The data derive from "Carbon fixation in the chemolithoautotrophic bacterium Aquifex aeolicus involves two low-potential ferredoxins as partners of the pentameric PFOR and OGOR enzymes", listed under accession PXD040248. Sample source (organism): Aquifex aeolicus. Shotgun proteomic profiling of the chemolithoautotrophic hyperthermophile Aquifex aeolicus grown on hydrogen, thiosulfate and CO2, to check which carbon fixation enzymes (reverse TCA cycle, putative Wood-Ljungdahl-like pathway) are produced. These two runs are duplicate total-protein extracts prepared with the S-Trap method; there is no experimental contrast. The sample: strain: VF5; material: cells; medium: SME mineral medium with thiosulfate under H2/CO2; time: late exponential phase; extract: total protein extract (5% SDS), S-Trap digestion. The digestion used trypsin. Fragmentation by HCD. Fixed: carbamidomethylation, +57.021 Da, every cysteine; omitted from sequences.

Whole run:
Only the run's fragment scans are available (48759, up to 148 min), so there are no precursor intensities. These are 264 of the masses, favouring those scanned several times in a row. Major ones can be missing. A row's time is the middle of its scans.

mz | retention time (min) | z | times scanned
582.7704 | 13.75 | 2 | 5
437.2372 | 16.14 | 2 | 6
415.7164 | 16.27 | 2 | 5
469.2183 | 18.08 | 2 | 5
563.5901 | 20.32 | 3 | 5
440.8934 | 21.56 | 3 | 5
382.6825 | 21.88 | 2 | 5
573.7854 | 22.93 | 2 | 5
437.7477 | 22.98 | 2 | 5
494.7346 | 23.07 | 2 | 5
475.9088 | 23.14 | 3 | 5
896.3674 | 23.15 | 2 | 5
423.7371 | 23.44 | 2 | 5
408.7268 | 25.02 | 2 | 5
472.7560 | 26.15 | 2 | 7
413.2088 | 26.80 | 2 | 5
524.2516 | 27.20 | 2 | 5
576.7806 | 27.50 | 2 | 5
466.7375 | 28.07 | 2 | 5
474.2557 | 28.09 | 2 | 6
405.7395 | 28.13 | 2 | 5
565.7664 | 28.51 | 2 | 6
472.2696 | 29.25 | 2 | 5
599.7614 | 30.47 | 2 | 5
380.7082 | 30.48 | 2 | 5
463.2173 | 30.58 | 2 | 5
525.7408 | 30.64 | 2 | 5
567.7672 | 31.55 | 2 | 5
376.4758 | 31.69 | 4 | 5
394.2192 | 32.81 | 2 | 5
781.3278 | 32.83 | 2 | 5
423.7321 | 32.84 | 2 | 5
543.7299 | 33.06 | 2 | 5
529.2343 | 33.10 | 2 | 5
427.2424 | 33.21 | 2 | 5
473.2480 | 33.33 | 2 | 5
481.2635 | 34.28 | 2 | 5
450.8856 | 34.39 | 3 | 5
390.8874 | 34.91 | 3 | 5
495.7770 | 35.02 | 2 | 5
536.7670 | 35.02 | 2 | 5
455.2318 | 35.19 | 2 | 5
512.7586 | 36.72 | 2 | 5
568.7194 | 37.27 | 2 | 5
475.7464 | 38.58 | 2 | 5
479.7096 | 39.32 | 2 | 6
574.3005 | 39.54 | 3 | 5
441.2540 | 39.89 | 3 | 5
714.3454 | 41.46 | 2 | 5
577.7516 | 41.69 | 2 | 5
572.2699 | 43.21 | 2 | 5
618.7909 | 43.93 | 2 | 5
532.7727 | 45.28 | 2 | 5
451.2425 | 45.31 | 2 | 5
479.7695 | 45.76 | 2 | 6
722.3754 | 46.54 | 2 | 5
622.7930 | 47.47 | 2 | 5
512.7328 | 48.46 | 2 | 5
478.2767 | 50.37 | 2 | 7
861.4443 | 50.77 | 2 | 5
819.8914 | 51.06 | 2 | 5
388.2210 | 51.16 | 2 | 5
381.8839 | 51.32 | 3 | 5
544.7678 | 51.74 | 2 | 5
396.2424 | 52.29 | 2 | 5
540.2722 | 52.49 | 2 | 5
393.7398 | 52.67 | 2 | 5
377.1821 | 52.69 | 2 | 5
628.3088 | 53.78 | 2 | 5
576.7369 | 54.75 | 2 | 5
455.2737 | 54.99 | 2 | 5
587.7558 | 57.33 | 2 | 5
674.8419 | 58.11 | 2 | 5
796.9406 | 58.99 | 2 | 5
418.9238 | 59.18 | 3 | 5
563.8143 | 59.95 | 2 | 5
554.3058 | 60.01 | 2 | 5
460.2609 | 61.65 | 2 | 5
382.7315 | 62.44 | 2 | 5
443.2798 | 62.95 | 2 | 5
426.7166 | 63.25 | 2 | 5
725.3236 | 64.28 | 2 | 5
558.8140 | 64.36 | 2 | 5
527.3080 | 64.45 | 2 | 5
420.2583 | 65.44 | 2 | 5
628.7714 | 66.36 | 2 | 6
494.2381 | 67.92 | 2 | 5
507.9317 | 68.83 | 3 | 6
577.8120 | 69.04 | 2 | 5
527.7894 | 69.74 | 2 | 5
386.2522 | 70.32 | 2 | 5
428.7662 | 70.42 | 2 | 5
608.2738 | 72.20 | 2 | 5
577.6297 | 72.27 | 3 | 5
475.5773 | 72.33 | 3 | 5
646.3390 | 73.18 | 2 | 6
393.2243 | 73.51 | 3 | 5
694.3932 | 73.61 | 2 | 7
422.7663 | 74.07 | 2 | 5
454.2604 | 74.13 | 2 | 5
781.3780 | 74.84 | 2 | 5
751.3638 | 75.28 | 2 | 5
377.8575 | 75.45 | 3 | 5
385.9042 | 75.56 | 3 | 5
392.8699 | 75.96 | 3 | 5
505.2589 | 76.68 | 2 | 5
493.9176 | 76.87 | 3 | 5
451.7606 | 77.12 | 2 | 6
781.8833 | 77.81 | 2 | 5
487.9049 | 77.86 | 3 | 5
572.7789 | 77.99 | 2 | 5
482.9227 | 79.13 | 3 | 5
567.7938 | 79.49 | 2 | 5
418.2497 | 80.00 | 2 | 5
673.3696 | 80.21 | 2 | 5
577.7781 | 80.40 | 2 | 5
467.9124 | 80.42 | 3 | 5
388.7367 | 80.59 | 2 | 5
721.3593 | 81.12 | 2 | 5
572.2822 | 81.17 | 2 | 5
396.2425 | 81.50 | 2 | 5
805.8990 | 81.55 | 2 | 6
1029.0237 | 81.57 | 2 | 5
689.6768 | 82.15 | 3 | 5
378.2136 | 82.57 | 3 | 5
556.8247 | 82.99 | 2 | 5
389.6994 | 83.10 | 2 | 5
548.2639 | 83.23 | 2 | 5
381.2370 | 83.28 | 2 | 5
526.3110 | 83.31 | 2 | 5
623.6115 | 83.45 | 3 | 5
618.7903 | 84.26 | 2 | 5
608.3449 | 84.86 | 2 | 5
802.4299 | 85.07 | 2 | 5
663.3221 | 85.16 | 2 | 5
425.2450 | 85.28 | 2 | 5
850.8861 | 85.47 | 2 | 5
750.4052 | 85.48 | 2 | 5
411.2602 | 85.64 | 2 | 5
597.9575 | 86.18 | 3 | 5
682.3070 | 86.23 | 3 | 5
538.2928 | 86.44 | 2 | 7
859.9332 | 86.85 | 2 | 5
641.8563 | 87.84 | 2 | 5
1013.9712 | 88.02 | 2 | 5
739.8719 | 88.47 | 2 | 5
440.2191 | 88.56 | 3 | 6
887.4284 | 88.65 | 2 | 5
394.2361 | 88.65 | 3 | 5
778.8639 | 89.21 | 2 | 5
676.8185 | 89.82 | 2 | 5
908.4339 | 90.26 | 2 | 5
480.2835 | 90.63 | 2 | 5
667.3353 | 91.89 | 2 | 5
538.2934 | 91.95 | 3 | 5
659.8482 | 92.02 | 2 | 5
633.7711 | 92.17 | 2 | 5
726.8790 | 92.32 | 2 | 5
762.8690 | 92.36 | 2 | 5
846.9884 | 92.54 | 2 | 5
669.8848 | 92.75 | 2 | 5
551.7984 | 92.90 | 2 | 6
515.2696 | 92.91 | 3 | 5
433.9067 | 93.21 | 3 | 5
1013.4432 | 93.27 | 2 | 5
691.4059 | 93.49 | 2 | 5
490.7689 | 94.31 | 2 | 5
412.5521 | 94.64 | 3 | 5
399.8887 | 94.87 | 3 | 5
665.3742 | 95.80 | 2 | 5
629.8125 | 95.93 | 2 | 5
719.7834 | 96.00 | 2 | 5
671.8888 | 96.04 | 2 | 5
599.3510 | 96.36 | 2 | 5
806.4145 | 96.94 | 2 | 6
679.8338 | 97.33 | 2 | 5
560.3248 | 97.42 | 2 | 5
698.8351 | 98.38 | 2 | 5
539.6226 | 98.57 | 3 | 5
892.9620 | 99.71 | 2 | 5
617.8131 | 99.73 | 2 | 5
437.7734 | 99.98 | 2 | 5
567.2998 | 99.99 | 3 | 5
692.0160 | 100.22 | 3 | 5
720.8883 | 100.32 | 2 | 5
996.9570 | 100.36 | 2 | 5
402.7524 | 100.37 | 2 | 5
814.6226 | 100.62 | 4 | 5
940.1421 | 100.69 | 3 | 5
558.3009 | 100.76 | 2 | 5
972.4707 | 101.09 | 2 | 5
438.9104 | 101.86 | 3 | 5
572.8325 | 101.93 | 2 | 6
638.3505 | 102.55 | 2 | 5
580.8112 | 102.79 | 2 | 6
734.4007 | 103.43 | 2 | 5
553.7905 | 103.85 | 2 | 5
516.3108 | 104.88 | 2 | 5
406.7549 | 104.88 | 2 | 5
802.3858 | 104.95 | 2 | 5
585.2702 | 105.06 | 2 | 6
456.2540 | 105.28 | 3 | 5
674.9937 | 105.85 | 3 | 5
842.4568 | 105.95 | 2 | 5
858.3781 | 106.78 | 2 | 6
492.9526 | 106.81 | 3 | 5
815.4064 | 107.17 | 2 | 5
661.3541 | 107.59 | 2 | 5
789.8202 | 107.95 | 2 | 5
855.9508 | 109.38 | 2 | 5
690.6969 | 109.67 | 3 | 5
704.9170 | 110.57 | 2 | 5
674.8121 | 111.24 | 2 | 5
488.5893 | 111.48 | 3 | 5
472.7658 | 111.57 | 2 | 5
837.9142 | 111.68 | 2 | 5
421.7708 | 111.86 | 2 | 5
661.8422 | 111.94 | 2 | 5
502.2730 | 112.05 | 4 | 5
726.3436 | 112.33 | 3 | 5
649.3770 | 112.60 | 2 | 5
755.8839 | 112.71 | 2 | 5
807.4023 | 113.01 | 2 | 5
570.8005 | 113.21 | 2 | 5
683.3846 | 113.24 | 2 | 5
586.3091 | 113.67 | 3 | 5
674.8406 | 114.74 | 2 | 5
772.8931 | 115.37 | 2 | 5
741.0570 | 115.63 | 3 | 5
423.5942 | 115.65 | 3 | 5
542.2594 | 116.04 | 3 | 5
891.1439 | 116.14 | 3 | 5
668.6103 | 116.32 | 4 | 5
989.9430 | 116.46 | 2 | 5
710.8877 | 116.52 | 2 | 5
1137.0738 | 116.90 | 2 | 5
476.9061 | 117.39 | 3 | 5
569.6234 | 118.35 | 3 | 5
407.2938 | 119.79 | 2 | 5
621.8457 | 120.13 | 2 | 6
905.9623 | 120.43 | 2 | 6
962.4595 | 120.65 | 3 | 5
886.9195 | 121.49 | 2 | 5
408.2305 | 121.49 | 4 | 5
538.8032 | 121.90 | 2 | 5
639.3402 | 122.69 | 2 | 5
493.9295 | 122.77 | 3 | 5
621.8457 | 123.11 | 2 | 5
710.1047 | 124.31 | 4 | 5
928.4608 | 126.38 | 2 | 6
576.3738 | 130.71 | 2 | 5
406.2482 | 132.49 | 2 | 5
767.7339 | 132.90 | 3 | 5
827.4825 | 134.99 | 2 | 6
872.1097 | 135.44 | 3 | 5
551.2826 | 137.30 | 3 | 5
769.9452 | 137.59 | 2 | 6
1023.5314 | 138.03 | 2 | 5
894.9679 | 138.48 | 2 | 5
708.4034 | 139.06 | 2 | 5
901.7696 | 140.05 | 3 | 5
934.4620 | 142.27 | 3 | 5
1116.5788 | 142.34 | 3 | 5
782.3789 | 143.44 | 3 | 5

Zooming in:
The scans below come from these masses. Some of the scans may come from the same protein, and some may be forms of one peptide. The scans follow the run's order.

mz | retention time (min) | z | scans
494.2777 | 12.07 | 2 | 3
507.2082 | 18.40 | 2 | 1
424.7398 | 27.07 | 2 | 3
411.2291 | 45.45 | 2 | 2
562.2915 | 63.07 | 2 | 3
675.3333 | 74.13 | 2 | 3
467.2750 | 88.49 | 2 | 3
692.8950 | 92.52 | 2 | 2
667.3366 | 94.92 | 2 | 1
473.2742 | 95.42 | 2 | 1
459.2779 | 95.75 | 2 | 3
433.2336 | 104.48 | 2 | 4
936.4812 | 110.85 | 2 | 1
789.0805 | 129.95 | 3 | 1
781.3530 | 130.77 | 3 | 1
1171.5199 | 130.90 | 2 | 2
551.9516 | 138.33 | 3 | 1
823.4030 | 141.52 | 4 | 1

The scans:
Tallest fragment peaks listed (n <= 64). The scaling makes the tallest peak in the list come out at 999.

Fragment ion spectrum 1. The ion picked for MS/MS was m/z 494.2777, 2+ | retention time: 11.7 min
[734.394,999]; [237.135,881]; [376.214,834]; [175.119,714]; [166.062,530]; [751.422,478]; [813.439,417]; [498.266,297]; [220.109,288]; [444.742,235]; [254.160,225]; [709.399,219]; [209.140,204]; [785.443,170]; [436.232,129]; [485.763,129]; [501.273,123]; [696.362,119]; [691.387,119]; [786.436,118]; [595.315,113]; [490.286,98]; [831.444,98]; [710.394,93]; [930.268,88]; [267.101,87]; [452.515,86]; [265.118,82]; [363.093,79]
Top candidate: VHPRPPER
Confidence: 0.95
Runners-up: none
Labelled peaks:
y1 175.119
a2 209.140
b2 237.135
int. PR 254.160
y6++ 376.214
y7-NH3++ 436.232
y7++ 444.742
p-NH3++ 485.763
b4 490.286
y4 498.266
y6-NH3 734.394
y6 751.422
a7 785.443
b7 813.439

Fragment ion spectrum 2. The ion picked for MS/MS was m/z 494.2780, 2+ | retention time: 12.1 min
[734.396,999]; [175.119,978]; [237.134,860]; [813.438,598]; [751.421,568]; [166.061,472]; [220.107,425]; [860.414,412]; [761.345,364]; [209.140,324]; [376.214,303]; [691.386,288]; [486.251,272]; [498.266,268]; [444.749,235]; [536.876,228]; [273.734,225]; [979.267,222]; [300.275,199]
Same precursor as scan 1 and at about the same time. The peaks in common include scan 1's b2, b7, y1, y4, y6 and y6++.
Top candidate: VHPRPPER
Confidence: 0.98
Runners-up: none
Labelled peaks:
y1 175.119
a2 209.140
b2 237.134
y6++ 376.214
y4 498.266
y6-NH3 734.396
y6 751.421
b7 813.438

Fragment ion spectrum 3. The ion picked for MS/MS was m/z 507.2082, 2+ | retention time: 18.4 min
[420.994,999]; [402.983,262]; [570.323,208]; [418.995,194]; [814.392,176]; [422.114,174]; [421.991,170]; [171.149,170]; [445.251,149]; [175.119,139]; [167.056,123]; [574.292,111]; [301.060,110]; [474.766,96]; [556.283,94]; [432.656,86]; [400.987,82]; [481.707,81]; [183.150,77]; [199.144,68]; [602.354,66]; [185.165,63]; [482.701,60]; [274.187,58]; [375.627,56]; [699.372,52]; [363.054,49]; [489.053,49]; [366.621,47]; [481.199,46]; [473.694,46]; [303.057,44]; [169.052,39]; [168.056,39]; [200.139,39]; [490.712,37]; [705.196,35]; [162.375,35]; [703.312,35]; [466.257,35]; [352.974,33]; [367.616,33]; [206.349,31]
Top candidate: none found

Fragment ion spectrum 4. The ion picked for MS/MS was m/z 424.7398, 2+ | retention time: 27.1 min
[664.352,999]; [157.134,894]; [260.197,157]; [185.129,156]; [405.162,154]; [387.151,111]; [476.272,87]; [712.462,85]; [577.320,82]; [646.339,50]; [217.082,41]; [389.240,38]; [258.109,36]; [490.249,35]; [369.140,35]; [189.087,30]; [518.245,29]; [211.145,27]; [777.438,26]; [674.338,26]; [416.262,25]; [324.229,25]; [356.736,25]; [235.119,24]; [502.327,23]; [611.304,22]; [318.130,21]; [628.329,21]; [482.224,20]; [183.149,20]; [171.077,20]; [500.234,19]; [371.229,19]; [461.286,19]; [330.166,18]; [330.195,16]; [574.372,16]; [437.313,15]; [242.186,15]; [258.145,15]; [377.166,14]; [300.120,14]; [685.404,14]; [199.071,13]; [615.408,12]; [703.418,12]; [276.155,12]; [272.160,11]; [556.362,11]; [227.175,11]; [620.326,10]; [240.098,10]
Top candidate: AISTSEIK
Confidence: 0.99
Runners-up: none
Labelled peaks:
a2 157.134
int. ST-H2O 171.077
b2 185.129
int. ST 189.087
int. SE-H2O 199.071
int. SE 217.082
y2-H2O 242.186
y2 260.197
b3 272.160
int. TSE-H2O 300.120
int. TSE 318.130
int. SEI 330.166
y3-H2O 371.229
y3 389.240
int. STSE 405.162
y4 476.272
y5 577.320
y6-H2O 646.339
y6 664.352
y7 777.438
Likely also present: HPIILEK, 2+, precursor 425.26. Ions: b2 235.119, y2 276.155, b4 461.286, y4 502.327, b5 574.372, y5 615.408, b6 703.418, y6 712.462

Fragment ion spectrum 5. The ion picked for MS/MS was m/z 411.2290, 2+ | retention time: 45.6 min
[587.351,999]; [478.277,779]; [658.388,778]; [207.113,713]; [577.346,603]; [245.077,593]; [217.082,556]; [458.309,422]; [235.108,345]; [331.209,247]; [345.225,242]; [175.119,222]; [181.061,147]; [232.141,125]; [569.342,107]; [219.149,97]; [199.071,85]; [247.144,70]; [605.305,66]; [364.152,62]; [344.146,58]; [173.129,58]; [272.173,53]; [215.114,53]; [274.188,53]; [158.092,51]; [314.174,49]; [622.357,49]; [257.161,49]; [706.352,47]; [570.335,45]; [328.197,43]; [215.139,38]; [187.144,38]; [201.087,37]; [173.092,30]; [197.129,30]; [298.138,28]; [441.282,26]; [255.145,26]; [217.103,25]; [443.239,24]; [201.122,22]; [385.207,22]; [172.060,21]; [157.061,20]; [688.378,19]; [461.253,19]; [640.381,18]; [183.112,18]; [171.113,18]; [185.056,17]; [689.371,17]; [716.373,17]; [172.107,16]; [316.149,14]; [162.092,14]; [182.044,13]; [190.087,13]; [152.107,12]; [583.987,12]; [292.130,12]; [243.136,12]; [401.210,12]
Top candidate: YAELAVR
Confidence: 0.99
Runners-up: none
Labelled peaks:
y1-NH3 158.092
int. AV 171.113
int. AE-CO 173.092
y1 175.119
int. AE 201.087
a2 207.113
int. EL-CO 215.139
b2 235.108
int. EL 243.136
y2-NH3 257.161
y2 274.188
y3-NH3 328.197
y3 345.225
b3 364.152
int. AELA 385.207
y4-NH3 441.282
y4 458.309
y5-H2O 569.342
y5 587.351
y6-H2O 640.381
y6 658.388
Likely also present: DEVFVGR, 2+, precursor 411.21. Ions: y2 232.141, b2 245.077, y3 331.209, b3 344.146, y4 478.277, y5 577.346

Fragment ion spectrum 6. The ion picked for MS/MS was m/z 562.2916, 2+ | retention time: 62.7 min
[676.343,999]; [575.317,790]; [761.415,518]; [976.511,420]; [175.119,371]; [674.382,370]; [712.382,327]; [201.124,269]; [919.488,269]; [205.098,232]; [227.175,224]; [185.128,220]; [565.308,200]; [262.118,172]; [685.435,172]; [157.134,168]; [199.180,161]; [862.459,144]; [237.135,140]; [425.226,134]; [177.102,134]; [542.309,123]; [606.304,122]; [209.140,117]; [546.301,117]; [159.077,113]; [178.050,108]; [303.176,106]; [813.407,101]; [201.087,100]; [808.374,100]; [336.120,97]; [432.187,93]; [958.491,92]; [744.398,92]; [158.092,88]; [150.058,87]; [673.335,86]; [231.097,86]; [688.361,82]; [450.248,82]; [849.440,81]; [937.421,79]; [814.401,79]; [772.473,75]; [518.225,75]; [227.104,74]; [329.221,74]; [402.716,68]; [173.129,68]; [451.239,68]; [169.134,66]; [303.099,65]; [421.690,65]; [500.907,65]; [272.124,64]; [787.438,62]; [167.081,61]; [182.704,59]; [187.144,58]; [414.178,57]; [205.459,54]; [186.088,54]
Top candidate: FGGTSVGTLER
Confidence: 0.99
Runners-up: none
Labelled peaks:
y1-NH3 158.092
y1 175.119
a2 177.102
b2 205.098
b3 262.118
b5-H2O 432.187
y9-H2O++ 451.239
y5 575.317
y6 674.382
y7-NH3 744.398
y7 761.415
y8 862.459
y9 919.488
y10-H2O 958.491
y10 976.511

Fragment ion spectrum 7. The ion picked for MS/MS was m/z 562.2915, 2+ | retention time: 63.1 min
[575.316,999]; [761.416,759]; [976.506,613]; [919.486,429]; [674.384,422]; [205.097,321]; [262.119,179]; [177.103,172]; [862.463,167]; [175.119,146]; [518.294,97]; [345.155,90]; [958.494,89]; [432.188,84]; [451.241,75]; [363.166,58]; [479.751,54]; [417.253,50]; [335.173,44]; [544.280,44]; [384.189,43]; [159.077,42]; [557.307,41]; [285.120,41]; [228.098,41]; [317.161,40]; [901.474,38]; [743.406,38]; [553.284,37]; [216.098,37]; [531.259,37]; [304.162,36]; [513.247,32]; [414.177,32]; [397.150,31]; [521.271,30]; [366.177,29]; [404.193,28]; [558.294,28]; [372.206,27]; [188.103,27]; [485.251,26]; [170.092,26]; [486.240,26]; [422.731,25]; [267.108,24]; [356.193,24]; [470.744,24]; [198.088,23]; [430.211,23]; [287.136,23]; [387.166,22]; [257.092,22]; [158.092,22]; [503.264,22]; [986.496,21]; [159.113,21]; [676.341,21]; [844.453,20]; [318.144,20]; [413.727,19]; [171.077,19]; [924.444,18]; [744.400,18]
Same precursor as scan 6 and at about the same time. Shared peaks include that scan's b3, y1, y5, y6, y7, y8, y9 and y10.
Top candidate: FGGTSVGTLER
Confidence: 0.99
Runners-up: none
Labelled peaks:
y1-NH3 158.092
int. GT 159.077
y1 175.119
a2 177.103
int. GGT-H2O 198.088
b2 205.097
int. GGT 216.098
b3 262.119
y2-NH3 287.136
y2 304.162
a4 335.173
b4-H2O 345.155
b4 363.166
y7-H2O++ 372.206
y8-H2O++ 422.731
b5-H2O 432.188
y9-H2O++ 451.241
y10-H2O++ 479.751
y4 518.294
b6-H2O 531.259
p-H2O++ 553.284
y5-H2O 557.307
y5-NH3 558.294
y5 575.316
y6 674.384
y7-H2O 743.406
y7 761.416
y8-H2O 844.453
y8 862.463
y9-H2O 901.474
y9 919.486
y10-H2O 958.494
y10 976.506

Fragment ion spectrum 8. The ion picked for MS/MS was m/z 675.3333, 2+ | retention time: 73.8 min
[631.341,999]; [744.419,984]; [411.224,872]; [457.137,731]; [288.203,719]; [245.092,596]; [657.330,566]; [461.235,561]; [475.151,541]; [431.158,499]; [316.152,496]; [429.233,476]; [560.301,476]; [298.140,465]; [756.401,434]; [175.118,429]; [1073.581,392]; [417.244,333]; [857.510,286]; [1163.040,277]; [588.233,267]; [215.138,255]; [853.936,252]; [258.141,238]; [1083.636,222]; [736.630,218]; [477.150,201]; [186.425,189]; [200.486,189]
Top candidate: EM[+15.9949]DTLLAVGEQK
Confidence: 0.99
Runners-up: none
Labelled peaks:
y2-NH3 258.141
y4 461.235
b4-H2O 475.151
y5 560.301
b5-H2O 588.233
y6 631.341
y7 744.419
y8 857.510
y10 1073.581

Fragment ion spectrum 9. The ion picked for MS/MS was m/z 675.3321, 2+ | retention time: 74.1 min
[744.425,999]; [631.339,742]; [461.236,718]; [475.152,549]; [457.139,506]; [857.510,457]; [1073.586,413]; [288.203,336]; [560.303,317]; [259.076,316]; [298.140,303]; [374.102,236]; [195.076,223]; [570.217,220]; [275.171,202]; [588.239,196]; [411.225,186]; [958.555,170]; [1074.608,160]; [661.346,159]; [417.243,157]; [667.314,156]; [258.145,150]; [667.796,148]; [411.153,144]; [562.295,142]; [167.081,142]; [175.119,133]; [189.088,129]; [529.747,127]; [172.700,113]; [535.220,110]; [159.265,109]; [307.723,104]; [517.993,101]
Same precursor as scan 8 and at about the same time. Shared peaks include that scan's y4, y5, y6, y7, y8 and y10.
Top candidate: EM[+15.9949]DTLLAVGEQK
Confidence: 0.99
Runners-up: none
Labelled peaks:
y2-NH3 258.145
b2-H2O 259.076
y2 275.171
b3-H2O 374.102
y4 461.236
b4-H2O 475.152
y5 560.303
b5-H2O 588.239
y6 631.339
y7 744.425
y8 857.510
y9 958.555
y10 1073.586

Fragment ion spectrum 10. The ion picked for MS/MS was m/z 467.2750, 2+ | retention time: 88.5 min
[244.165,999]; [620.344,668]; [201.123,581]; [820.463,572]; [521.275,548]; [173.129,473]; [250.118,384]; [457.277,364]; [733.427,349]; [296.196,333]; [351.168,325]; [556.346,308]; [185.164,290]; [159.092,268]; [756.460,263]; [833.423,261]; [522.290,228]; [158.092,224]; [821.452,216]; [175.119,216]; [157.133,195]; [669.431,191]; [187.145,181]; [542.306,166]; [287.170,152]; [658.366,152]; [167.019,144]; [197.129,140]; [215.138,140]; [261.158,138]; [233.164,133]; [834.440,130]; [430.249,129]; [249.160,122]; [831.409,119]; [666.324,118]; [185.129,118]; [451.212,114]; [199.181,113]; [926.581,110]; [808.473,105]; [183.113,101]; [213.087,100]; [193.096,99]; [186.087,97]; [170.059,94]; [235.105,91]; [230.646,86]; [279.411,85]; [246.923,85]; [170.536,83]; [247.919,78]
Top candidate: ISIVGIGM[+15.9949]K
Confidence: 0.99
Runners-up: none
Labelled peaks:
a2 173.129
b2-H2O 183.113
b2 201.123
y3-CH4SO 287.170
b3-H2O 296.196
y3 351.168
y5-CH4SO 457.277
y5 521.275
y6-CH4SO 556.346
y6 620.344
y7-CH4SO 669.431
y7 733.427
y8-CH4SO 756.460
y8 820.463

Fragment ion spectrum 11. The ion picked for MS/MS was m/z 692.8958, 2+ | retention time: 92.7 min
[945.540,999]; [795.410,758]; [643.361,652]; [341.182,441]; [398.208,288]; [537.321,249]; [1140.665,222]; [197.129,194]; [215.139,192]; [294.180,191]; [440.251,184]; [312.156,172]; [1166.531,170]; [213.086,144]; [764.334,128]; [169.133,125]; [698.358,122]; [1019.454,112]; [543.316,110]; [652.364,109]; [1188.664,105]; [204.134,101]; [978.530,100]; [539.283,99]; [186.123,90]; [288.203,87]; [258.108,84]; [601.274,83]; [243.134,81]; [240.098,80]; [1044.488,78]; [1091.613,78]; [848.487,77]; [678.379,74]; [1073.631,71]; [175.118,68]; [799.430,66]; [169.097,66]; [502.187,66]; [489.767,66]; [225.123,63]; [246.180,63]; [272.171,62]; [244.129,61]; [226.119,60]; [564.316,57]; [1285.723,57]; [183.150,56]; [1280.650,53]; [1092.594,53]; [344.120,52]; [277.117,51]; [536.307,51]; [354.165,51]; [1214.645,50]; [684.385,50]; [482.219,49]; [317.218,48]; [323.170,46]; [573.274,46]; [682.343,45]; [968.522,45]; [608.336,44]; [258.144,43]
Top candidate: VPDKPGIAAEIFK
Confidence: 0.99
Runners-up: none
Labelled peaks:
a2 169.133
b2 197.129
int. PD 213.086
int. EI-CO 215.139
int. EI-H2O 225.123
int. EI 243.134
int. DK 244.129
y2 294.180
b3 312.156
int. PDK 341.182
b4 440.251
b10++ 489.767
y4 536.307
y10++ 537.321
int. PGIAAE 539.283
y12++ 643.361
y6 678.379
p-NH3++ 684.385
y8 848.487
y9 945.540
b10 978.530
y10 1073.631
b11 1091.613
y11 1188.664
y12 1285.723

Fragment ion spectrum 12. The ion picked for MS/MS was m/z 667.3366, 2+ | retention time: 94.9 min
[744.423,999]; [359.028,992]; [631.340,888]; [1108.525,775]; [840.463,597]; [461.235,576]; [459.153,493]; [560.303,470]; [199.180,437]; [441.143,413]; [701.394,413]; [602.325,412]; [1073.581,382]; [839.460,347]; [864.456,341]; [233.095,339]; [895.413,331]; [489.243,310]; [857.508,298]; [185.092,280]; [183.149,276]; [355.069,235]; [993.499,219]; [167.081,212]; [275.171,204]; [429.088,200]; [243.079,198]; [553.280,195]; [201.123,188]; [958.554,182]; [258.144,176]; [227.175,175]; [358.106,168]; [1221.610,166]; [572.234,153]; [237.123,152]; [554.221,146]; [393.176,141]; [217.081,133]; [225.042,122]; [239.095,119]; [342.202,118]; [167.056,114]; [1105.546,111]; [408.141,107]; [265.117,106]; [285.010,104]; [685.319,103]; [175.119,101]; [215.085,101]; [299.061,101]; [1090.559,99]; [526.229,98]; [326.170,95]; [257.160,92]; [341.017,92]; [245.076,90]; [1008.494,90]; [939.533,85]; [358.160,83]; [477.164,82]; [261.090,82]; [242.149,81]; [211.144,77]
Relative to scan 9, the neutral mass is about 15.99 Da lighter. The peaks in common include scan 9's y2, y4, y5, y6, y7, y8, y9 and y10.
Top candidate: EMDTLLAVGEQK
Confidence: 0.99
Runners-up: none
Labelled peaks:
a2 233.095
b2-H2O 243.079
y2-H2O 257.160
y2-NH3 258.144
b2 261.090
y2 275.171
b3-H2O 358.106
b4-H2O 459.153
y4 461.235
b4 477.164
y5 560.303
b5-H2O 572.234
y6 631.340
b6-H2O 685.319
y7 744.423
y8 857.508
y9 958.554
y10 1073.581
Likely also present: ILDEYVIGQER, 2+, precursor 667.85. Ions: y1 175.119, b2 227.175, b3 342.202, y4 489.243, y5 602.325, y6 701.394, y7 864.456, y8 993.499, y9 1108.525, y10 1221.610

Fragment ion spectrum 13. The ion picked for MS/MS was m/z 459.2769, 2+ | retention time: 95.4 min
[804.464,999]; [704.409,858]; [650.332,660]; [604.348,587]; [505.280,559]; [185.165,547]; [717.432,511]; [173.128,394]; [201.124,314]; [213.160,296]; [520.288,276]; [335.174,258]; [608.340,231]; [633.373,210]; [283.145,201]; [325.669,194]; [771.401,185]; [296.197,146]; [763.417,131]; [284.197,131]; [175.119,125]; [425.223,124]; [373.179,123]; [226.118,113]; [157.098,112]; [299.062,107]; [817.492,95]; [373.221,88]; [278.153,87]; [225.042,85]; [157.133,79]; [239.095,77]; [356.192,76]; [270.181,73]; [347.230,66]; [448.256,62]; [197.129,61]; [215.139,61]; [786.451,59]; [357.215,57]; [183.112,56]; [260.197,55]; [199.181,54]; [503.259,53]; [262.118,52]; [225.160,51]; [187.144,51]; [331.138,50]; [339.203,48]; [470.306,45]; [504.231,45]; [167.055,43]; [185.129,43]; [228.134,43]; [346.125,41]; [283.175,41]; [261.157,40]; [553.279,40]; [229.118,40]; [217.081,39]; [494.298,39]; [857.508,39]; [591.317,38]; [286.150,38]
Compared with scan 10, this peptide measures about 16.00 Da lighter. Shared peaks include that scan's b2. Moved by the same mass: that scan's y3 to 335.174, y5 to 505.280, y6 to 604.348, y7 to 717.432, y8 to 804.464.
Top candidate: ISIVGIGMK
Confidence: 0.99
Runners-up: none
Labelled peaks:
a2 173.128
b2-H2O 183.112
b2 201.124
int. GIG 228.134
int. IVG 270.181
y2 278.153
b3-H2O 296.197
y3 335.174
int. SIVG 357.215
y4 448.256
y5 505.280
y6 604.348
y7 717.432
y8-H2O 786.451
y8 804.464
Likely also present: VLAIFPTR, 2+, precursor 458.78. Ions: y1 175.119, b2 213.160, b3 284.197, y3 373.221, y4 520.288, y5 633.373, y6 704.409, y7 817.492

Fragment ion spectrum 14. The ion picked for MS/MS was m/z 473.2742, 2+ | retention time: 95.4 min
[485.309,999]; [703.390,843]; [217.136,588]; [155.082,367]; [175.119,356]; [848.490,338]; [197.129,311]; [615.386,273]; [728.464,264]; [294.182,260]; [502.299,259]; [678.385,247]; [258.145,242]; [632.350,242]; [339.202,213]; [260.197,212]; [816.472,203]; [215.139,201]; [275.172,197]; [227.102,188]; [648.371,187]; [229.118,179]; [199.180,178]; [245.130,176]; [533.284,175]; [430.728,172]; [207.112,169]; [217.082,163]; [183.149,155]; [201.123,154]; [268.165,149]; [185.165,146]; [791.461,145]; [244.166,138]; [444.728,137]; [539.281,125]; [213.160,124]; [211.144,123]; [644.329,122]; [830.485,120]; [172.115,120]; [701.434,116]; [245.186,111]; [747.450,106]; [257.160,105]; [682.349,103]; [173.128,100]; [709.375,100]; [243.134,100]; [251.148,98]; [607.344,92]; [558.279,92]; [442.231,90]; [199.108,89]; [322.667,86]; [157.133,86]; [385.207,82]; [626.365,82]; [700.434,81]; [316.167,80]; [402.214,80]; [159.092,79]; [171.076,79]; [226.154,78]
Compared with scan 11, this peptide measures about 439.24 Da lighter. The peaks in common include that scan's y2, y6 and y8. Moved by the same mass: scan 11's b10 to 539.281 (b6 here).
Top candidate: PGIAAEIFK
Confidence: 0.99
Runners-up: none
Labelled peaks:
b2 155.082
b3 268.165
y2 294.182
b4 339.202
b6 539.281
y5 607.344
y6 678.385
y7 791.461
y8-H2O 830.485
y8 848.490

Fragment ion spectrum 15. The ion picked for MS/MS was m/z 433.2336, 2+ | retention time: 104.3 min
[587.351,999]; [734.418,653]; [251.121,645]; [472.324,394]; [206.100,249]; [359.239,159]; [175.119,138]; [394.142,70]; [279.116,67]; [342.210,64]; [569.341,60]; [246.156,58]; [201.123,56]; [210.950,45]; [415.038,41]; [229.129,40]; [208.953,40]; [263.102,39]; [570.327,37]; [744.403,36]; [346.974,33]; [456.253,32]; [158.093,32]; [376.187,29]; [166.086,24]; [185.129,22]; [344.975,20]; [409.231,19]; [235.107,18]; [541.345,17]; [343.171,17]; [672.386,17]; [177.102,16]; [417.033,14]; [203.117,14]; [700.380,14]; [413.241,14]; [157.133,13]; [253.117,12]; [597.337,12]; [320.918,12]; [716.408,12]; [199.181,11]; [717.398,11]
Top candidate: MFDILAR
Confidence: 0.99
Runners-up: none
Labelled peaks:
int. LA-CO 157.133
y1-NH3 158.093
y1 175.119
int. LA 185.129
y2-NH3 229.129
int. FD-CO 235.107
y2 246.156
a2 251.121
int. FD 263.102
b2 279.116
y3-NH3 342.210
y3 359.239
int. FDI 376.187
b3 394.142
int. DILA 413.241
y4 472.324
y5-H2O 569.341
y5-NH3 570.327
y5 587.351
y6-H2O 716.408
y6-NH3 717.398
y6 734.418

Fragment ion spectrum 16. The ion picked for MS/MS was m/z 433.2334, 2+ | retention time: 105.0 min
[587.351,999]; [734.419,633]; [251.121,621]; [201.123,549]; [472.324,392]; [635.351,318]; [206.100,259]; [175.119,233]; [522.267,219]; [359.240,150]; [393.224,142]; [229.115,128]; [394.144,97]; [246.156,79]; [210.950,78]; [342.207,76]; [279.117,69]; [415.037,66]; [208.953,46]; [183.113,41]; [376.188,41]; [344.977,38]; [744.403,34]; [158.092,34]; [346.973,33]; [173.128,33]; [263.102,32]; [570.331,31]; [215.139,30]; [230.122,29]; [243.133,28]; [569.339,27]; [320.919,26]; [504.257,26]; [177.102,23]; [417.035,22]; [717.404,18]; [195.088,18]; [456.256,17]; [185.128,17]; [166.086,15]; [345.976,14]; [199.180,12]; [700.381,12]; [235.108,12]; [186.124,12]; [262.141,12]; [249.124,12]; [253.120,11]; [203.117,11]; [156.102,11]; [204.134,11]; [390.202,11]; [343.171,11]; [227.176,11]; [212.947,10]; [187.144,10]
The same precursor as scan 15. The peaks in common include scan 15's b2, b3, y1, y2, y3, y4, y5 and y6.
Top candidate: MFDILAR
Confidence: 0.99
Runners-up: none
Labelled peaks:
y1-NH3 158.092
y1 175.119
int. LA 185.128
int. IL-CO 199.180
int. IL 227.176
int. FD-CO 235.108
y2 246.156
a2 251.121
int. FD 263.102
b2 279.117
y3 359.240
int. FDI 376.188
b3 394.144
y4 472.324
y5-H2O 569.339
y5 587.351
y6 734.419

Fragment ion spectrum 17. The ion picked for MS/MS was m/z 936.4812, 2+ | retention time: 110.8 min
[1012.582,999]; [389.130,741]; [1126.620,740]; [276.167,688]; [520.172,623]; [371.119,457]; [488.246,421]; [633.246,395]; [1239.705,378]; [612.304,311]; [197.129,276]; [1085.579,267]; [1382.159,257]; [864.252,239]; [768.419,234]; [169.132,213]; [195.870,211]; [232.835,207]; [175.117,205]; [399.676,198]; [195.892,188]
Top candidate: unknown

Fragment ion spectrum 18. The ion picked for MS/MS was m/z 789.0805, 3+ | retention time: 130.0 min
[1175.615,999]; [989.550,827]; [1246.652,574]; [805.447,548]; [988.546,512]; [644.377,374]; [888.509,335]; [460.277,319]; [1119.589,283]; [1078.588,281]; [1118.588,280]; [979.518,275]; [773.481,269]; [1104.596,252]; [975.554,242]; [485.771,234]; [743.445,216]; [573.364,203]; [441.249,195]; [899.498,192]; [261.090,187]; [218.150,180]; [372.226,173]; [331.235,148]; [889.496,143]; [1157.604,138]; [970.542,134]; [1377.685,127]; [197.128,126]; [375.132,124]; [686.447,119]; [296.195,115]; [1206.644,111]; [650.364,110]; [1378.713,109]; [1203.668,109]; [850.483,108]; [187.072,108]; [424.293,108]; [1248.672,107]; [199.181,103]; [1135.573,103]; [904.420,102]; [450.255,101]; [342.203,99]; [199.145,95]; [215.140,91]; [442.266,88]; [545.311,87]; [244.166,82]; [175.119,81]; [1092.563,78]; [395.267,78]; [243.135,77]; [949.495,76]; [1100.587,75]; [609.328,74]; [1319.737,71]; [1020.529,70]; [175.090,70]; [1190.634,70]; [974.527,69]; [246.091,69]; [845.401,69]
Top candidate: GYKPVVVSSAMAGETDSLIELAK
Confidence: 0.99
Runners-up: none
Labelled peaks:
int. GE 187.072
int. PV 197.128
int. VV 199.145
int. IE-CO 215.140
y2 218.150
int. IE 243.135
int. PVV 296.195
y3 331.235
b7++ 372.226
int. PVVV 395.267
int. KPVV 424.293
y4-H2O 442.266
b9-H2O++ 450.255
y4 460.277
b10-H2O++ 485.771
b5 545.311
y5 573.364
b6 644.377
y6 686.447
b7 743.445
y7 773.481
y8 888.509
b9-H2O 899.498
b10-H2O 970.542
b10 988.546
y9 989.550
y10-H2O 1100.587
y10 1118.588
b11 1119.589
y11-H2O 1157.604
y11 1175.615
b12 1190.634
y12 1246.652
y13 1377.685

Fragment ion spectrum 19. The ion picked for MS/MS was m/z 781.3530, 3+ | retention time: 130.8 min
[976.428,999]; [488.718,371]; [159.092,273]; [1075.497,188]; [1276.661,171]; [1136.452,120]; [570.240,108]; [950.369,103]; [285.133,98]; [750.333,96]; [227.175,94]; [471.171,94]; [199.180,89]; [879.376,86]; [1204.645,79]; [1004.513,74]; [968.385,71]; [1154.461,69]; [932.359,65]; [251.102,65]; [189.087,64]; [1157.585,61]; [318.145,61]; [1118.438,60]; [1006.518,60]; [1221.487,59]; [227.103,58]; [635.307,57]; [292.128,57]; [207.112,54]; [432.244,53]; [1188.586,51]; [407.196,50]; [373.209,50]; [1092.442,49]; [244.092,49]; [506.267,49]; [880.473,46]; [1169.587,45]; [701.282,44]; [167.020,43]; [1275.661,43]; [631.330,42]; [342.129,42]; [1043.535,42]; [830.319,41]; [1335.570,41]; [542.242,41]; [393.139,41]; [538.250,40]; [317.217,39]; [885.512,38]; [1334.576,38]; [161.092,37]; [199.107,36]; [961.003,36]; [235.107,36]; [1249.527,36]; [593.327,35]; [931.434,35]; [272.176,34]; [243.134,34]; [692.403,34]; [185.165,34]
Top candidate: STFSEEEGTWIVPEDEVMEK
Confidence: 0.99
Runners-up: none
Labelled peaks:
Imm-W 159.092
a2 161.092
b2 189.087
int. PE-CO 199.107
int. FS-CO 207.112
int. PE 227.103
int. FS 235.107
b3-H2O 318.145
int. PED 342.129
y3 407.196
int. PEDE 471.171
y8++ 488.718
y4 506.267
y9++ 538.250
int. PEDEV 570.240
y5 635.307
int. PEDEVM 701.282
y6 750.333
y7 879.376
b9-H2O 950.369
b9 968.385
y8 976.428
y9 1075.497
b10-H2O 1136.452
b10 1154.461
y10 1188.586
b11-H2O 1249.527

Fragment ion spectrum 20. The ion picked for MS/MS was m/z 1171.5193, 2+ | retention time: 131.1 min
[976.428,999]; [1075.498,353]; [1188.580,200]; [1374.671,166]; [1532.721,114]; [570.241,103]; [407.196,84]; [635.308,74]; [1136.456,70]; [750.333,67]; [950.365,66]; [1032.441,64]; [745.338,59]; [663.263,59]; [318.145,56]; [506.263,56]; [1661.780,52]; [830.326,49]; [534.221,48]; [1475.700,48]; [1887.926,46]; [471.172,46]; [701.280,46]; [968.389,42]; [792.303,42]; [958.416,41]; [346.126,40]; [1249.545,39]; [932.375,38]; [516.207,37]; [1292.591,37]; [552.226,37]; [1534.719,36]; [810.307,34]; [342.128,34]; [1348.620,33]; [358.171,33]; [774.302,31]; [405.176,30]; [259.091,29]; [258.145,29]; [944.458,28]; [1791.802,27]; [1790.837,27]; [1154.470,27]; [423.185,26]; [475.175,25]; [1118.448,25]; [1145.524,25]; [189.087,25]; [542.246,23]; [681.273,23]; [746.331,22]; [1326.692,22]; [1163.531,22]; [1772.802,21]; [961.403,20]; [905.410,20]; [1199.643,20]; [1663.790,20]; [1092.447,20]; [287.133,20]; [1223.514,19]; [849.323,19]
Same neutral mass as scan 19, in a different charge state and at about the same time. Shared peaks include scan 19's b10, y3, y4, y5, y6, y8, y9 and y10.
Top candidate: STFSEEEGTWIVPEDEVMEK
Confidence: 0.99
Runners-up: none
Labelled peaks:
b2 189.087
y2-H2O 258.145
int. EE 259.091
b3-H2O 318.145
int. PED 342.128
int. SEE 346.126
b4-H2O 405.176
y3 407.196
b4 423.185
int. PEDE 471.172
y4 506.263
b5-H2O 534.221
b5 552.226
int. PEDEV 570.241
y5 635.308
b6-H2O 663.263
b6 681.273
int. PEDEVM 701.280
y6 750.333
b7-H2O 792.303
b7 810.307
b8-H2O 849.323
b9-H2O 950.365
y8-H2O 958.416
b9 968.389
y8 976.428
y9 1075.498
b10-H2O 1136.456
b10 1154.470
y10 1188.580
b11-H2O 1249.545
b12-H2O 1348.620
y11 1374.671
y12 1475.700
y13 1532.721
y14 1661.780
y15-H2O 1772.802
y15 1790.837

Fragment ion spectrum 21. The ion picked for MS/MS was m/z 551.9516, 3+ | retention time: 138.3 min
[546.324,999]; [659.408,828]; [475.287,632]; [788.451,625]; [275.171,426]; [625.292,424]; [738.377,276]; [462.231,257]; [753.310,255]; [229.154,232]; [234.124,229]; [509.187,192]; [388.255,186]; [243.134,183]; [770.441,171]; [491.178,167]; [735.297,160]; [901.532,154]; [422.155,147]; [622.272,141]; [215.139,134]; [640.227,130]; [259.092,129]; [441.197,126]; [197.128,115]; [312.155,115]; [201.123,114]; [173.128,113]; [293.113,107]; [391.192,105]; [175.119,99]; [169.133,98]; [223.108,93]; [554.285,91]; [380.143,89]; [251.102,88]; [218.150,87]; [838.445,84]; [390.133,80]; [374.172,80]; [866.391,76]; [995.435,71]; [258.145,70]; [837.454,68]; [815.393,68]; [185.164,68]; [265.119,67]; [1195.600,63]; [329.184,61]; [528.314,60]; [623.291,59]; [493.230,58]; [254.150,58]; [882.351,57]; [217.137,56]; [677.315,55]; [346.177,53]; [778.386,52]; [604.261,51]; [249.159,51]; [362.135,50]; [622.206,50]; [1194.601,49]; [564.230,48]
Top candidate: ISYEEMLELASLGAK
Confidence: 0.99
Runners-up: none
Labelled peaks:
a2 173.128
b2 201.123
int. LE-CO 215.139
y2 218.150
int. SY-CO 223.108
int. LE 243.134
int. SY 251.102
y3-NH3 258.145
int. EE 259.092
int. YE-CO 265.119
y3 275.171
int. YE 293.113
int. ASLG 329.184
b3-H2O 346.177
int. SYE-H2O 362.135
int. EML 374.172
int. SYE 380.143
y4 388.255
int. EEM 390.133
int. YEE 422.155
y5 475.287
b4 493.230
int. SYEE 509.187
y6-H2O 528.314
y6 546.324
b5-H2O 604.261
b5 622.272
y7 659.408
b6-H2O 735.297
b6 753.310
y8-H2O 770.441
y8 788.451
b7 866.391
y9 901.532
b8 995.435
Likely also present: NFPVDELVLYASER, 3+, precursor 551.28. Ions: y1 175.119, y3 391.192, y4 462.231, y5 625.292, y6 738.377, b7 815.393, y10 1194.601

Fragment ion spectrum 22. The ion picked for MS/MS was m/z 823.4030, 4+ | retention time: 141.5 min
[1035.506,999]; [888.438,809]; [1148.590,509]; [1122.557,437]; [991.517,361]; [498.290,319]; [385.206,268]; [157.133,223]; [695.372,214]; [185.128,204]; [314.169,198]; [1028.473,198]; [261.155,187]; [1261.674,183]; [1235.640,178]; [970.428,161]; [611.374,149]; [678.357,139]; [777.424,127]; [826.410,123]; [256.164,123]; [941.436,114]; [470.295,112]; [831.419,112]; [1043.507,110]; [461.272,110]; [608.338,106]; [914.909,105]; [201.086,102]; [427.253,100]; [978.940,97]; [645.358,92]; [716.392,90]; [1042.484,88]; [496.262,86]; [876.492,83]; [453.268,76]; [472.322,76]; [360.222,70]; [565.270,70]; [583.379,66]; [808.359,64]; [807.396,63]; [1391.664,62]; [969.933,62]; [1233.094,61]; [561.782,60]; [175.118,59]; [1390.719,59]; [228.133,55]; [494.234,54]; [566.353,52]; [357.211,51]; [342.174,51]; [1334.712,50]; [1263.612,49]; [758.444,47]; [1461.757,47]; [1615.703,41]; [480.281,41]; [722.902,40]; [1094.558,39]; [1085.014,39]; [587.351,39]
Top candidate: ALGDAHIVVDMIVQNVSHEGYTDMSFTVNK
Confidence: 0.99
Runners-up: none
Labelled peaks:
a2 157.133
b2 185.128
int. VQ 228.133
y2 261.155
int. VVD 314.169
int. VQN 342.174
y3 360.222
int. IVVD 427.253
y4 461.272
b10++ 496.262
b11++ 561.782
b6 565.270
y5 608.338
b7 678.357
y6 695.372
b8 777.424
y14++ 808.359
y7 826.410
b9 876.492
y16++ 914.909
y8 941.436
y17-H2O++ 969.933
y17-NH3++ 970.428
y17++ 978.940
b10 991.517
y18++ 1028.473
y9 1042.484
y19++ 1085.014
a11 1094.558
b11 1122.557
b23++ 1233.094
b12 1235.640
b13 1334.712
y14 1615.703

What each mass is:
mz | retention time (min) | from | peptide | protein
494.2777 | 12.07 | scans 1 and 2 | VHPRPPER | lysC
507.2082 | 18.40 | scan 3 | no label | -
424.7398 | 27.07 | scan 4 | AISTSEIK | lysC
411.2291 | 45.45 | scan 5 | YAELAVR | lysC
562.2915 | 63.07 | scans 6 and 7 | FGGTSVGTLER | lysC
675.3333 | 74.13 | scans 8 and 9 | EM[+15.9949]DTLLAVGEQK | lysC
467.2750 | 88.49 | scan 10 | ISIVGIGM[+15.9949]K | lysC
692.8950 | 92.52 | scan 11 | VPDKPGIAAEIFK | lysC
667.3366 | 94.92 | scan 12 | EMDTLLAVGEQK | lysC
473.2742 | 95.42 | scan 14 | PGIAAEIFK | lysC
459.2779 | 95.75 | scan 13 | ISIVGIGMK | lysC
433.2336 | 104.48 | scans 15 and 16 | MFDILAR | lysC
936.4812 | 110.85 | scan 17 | no label | -
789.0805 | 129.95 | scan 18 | GYKPVVVSSAMAGETDSLIELAK | lysC
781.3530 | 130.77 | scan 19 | STFSEEEGTWIVPEDEVMEK | lysC
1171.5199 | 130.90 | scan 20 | STFSEEEGTWIVPEDEVMEK | lysC
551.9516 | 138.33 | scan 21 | ISYEEMLELASLGAK | lysC
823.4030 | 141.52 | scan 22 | ALGDAHIVVDMIVQNVSHEGYTDMSFTVNK | lysC

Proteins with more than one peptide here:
- Scans 1, 2, 4, 5, 6, 7, 8, 9, 10, 11, 12, 13, 14, 15, 16, 18, 19, 20, 21 and 22: 13 peptides of Aspartokinase (lysC, O67221). These scans cover residues 8-18, 33-55, 57-76, 194-208, 229-248, 268-310, 341-349, 358-364, 371-378 and 387-393 of its 415 residues.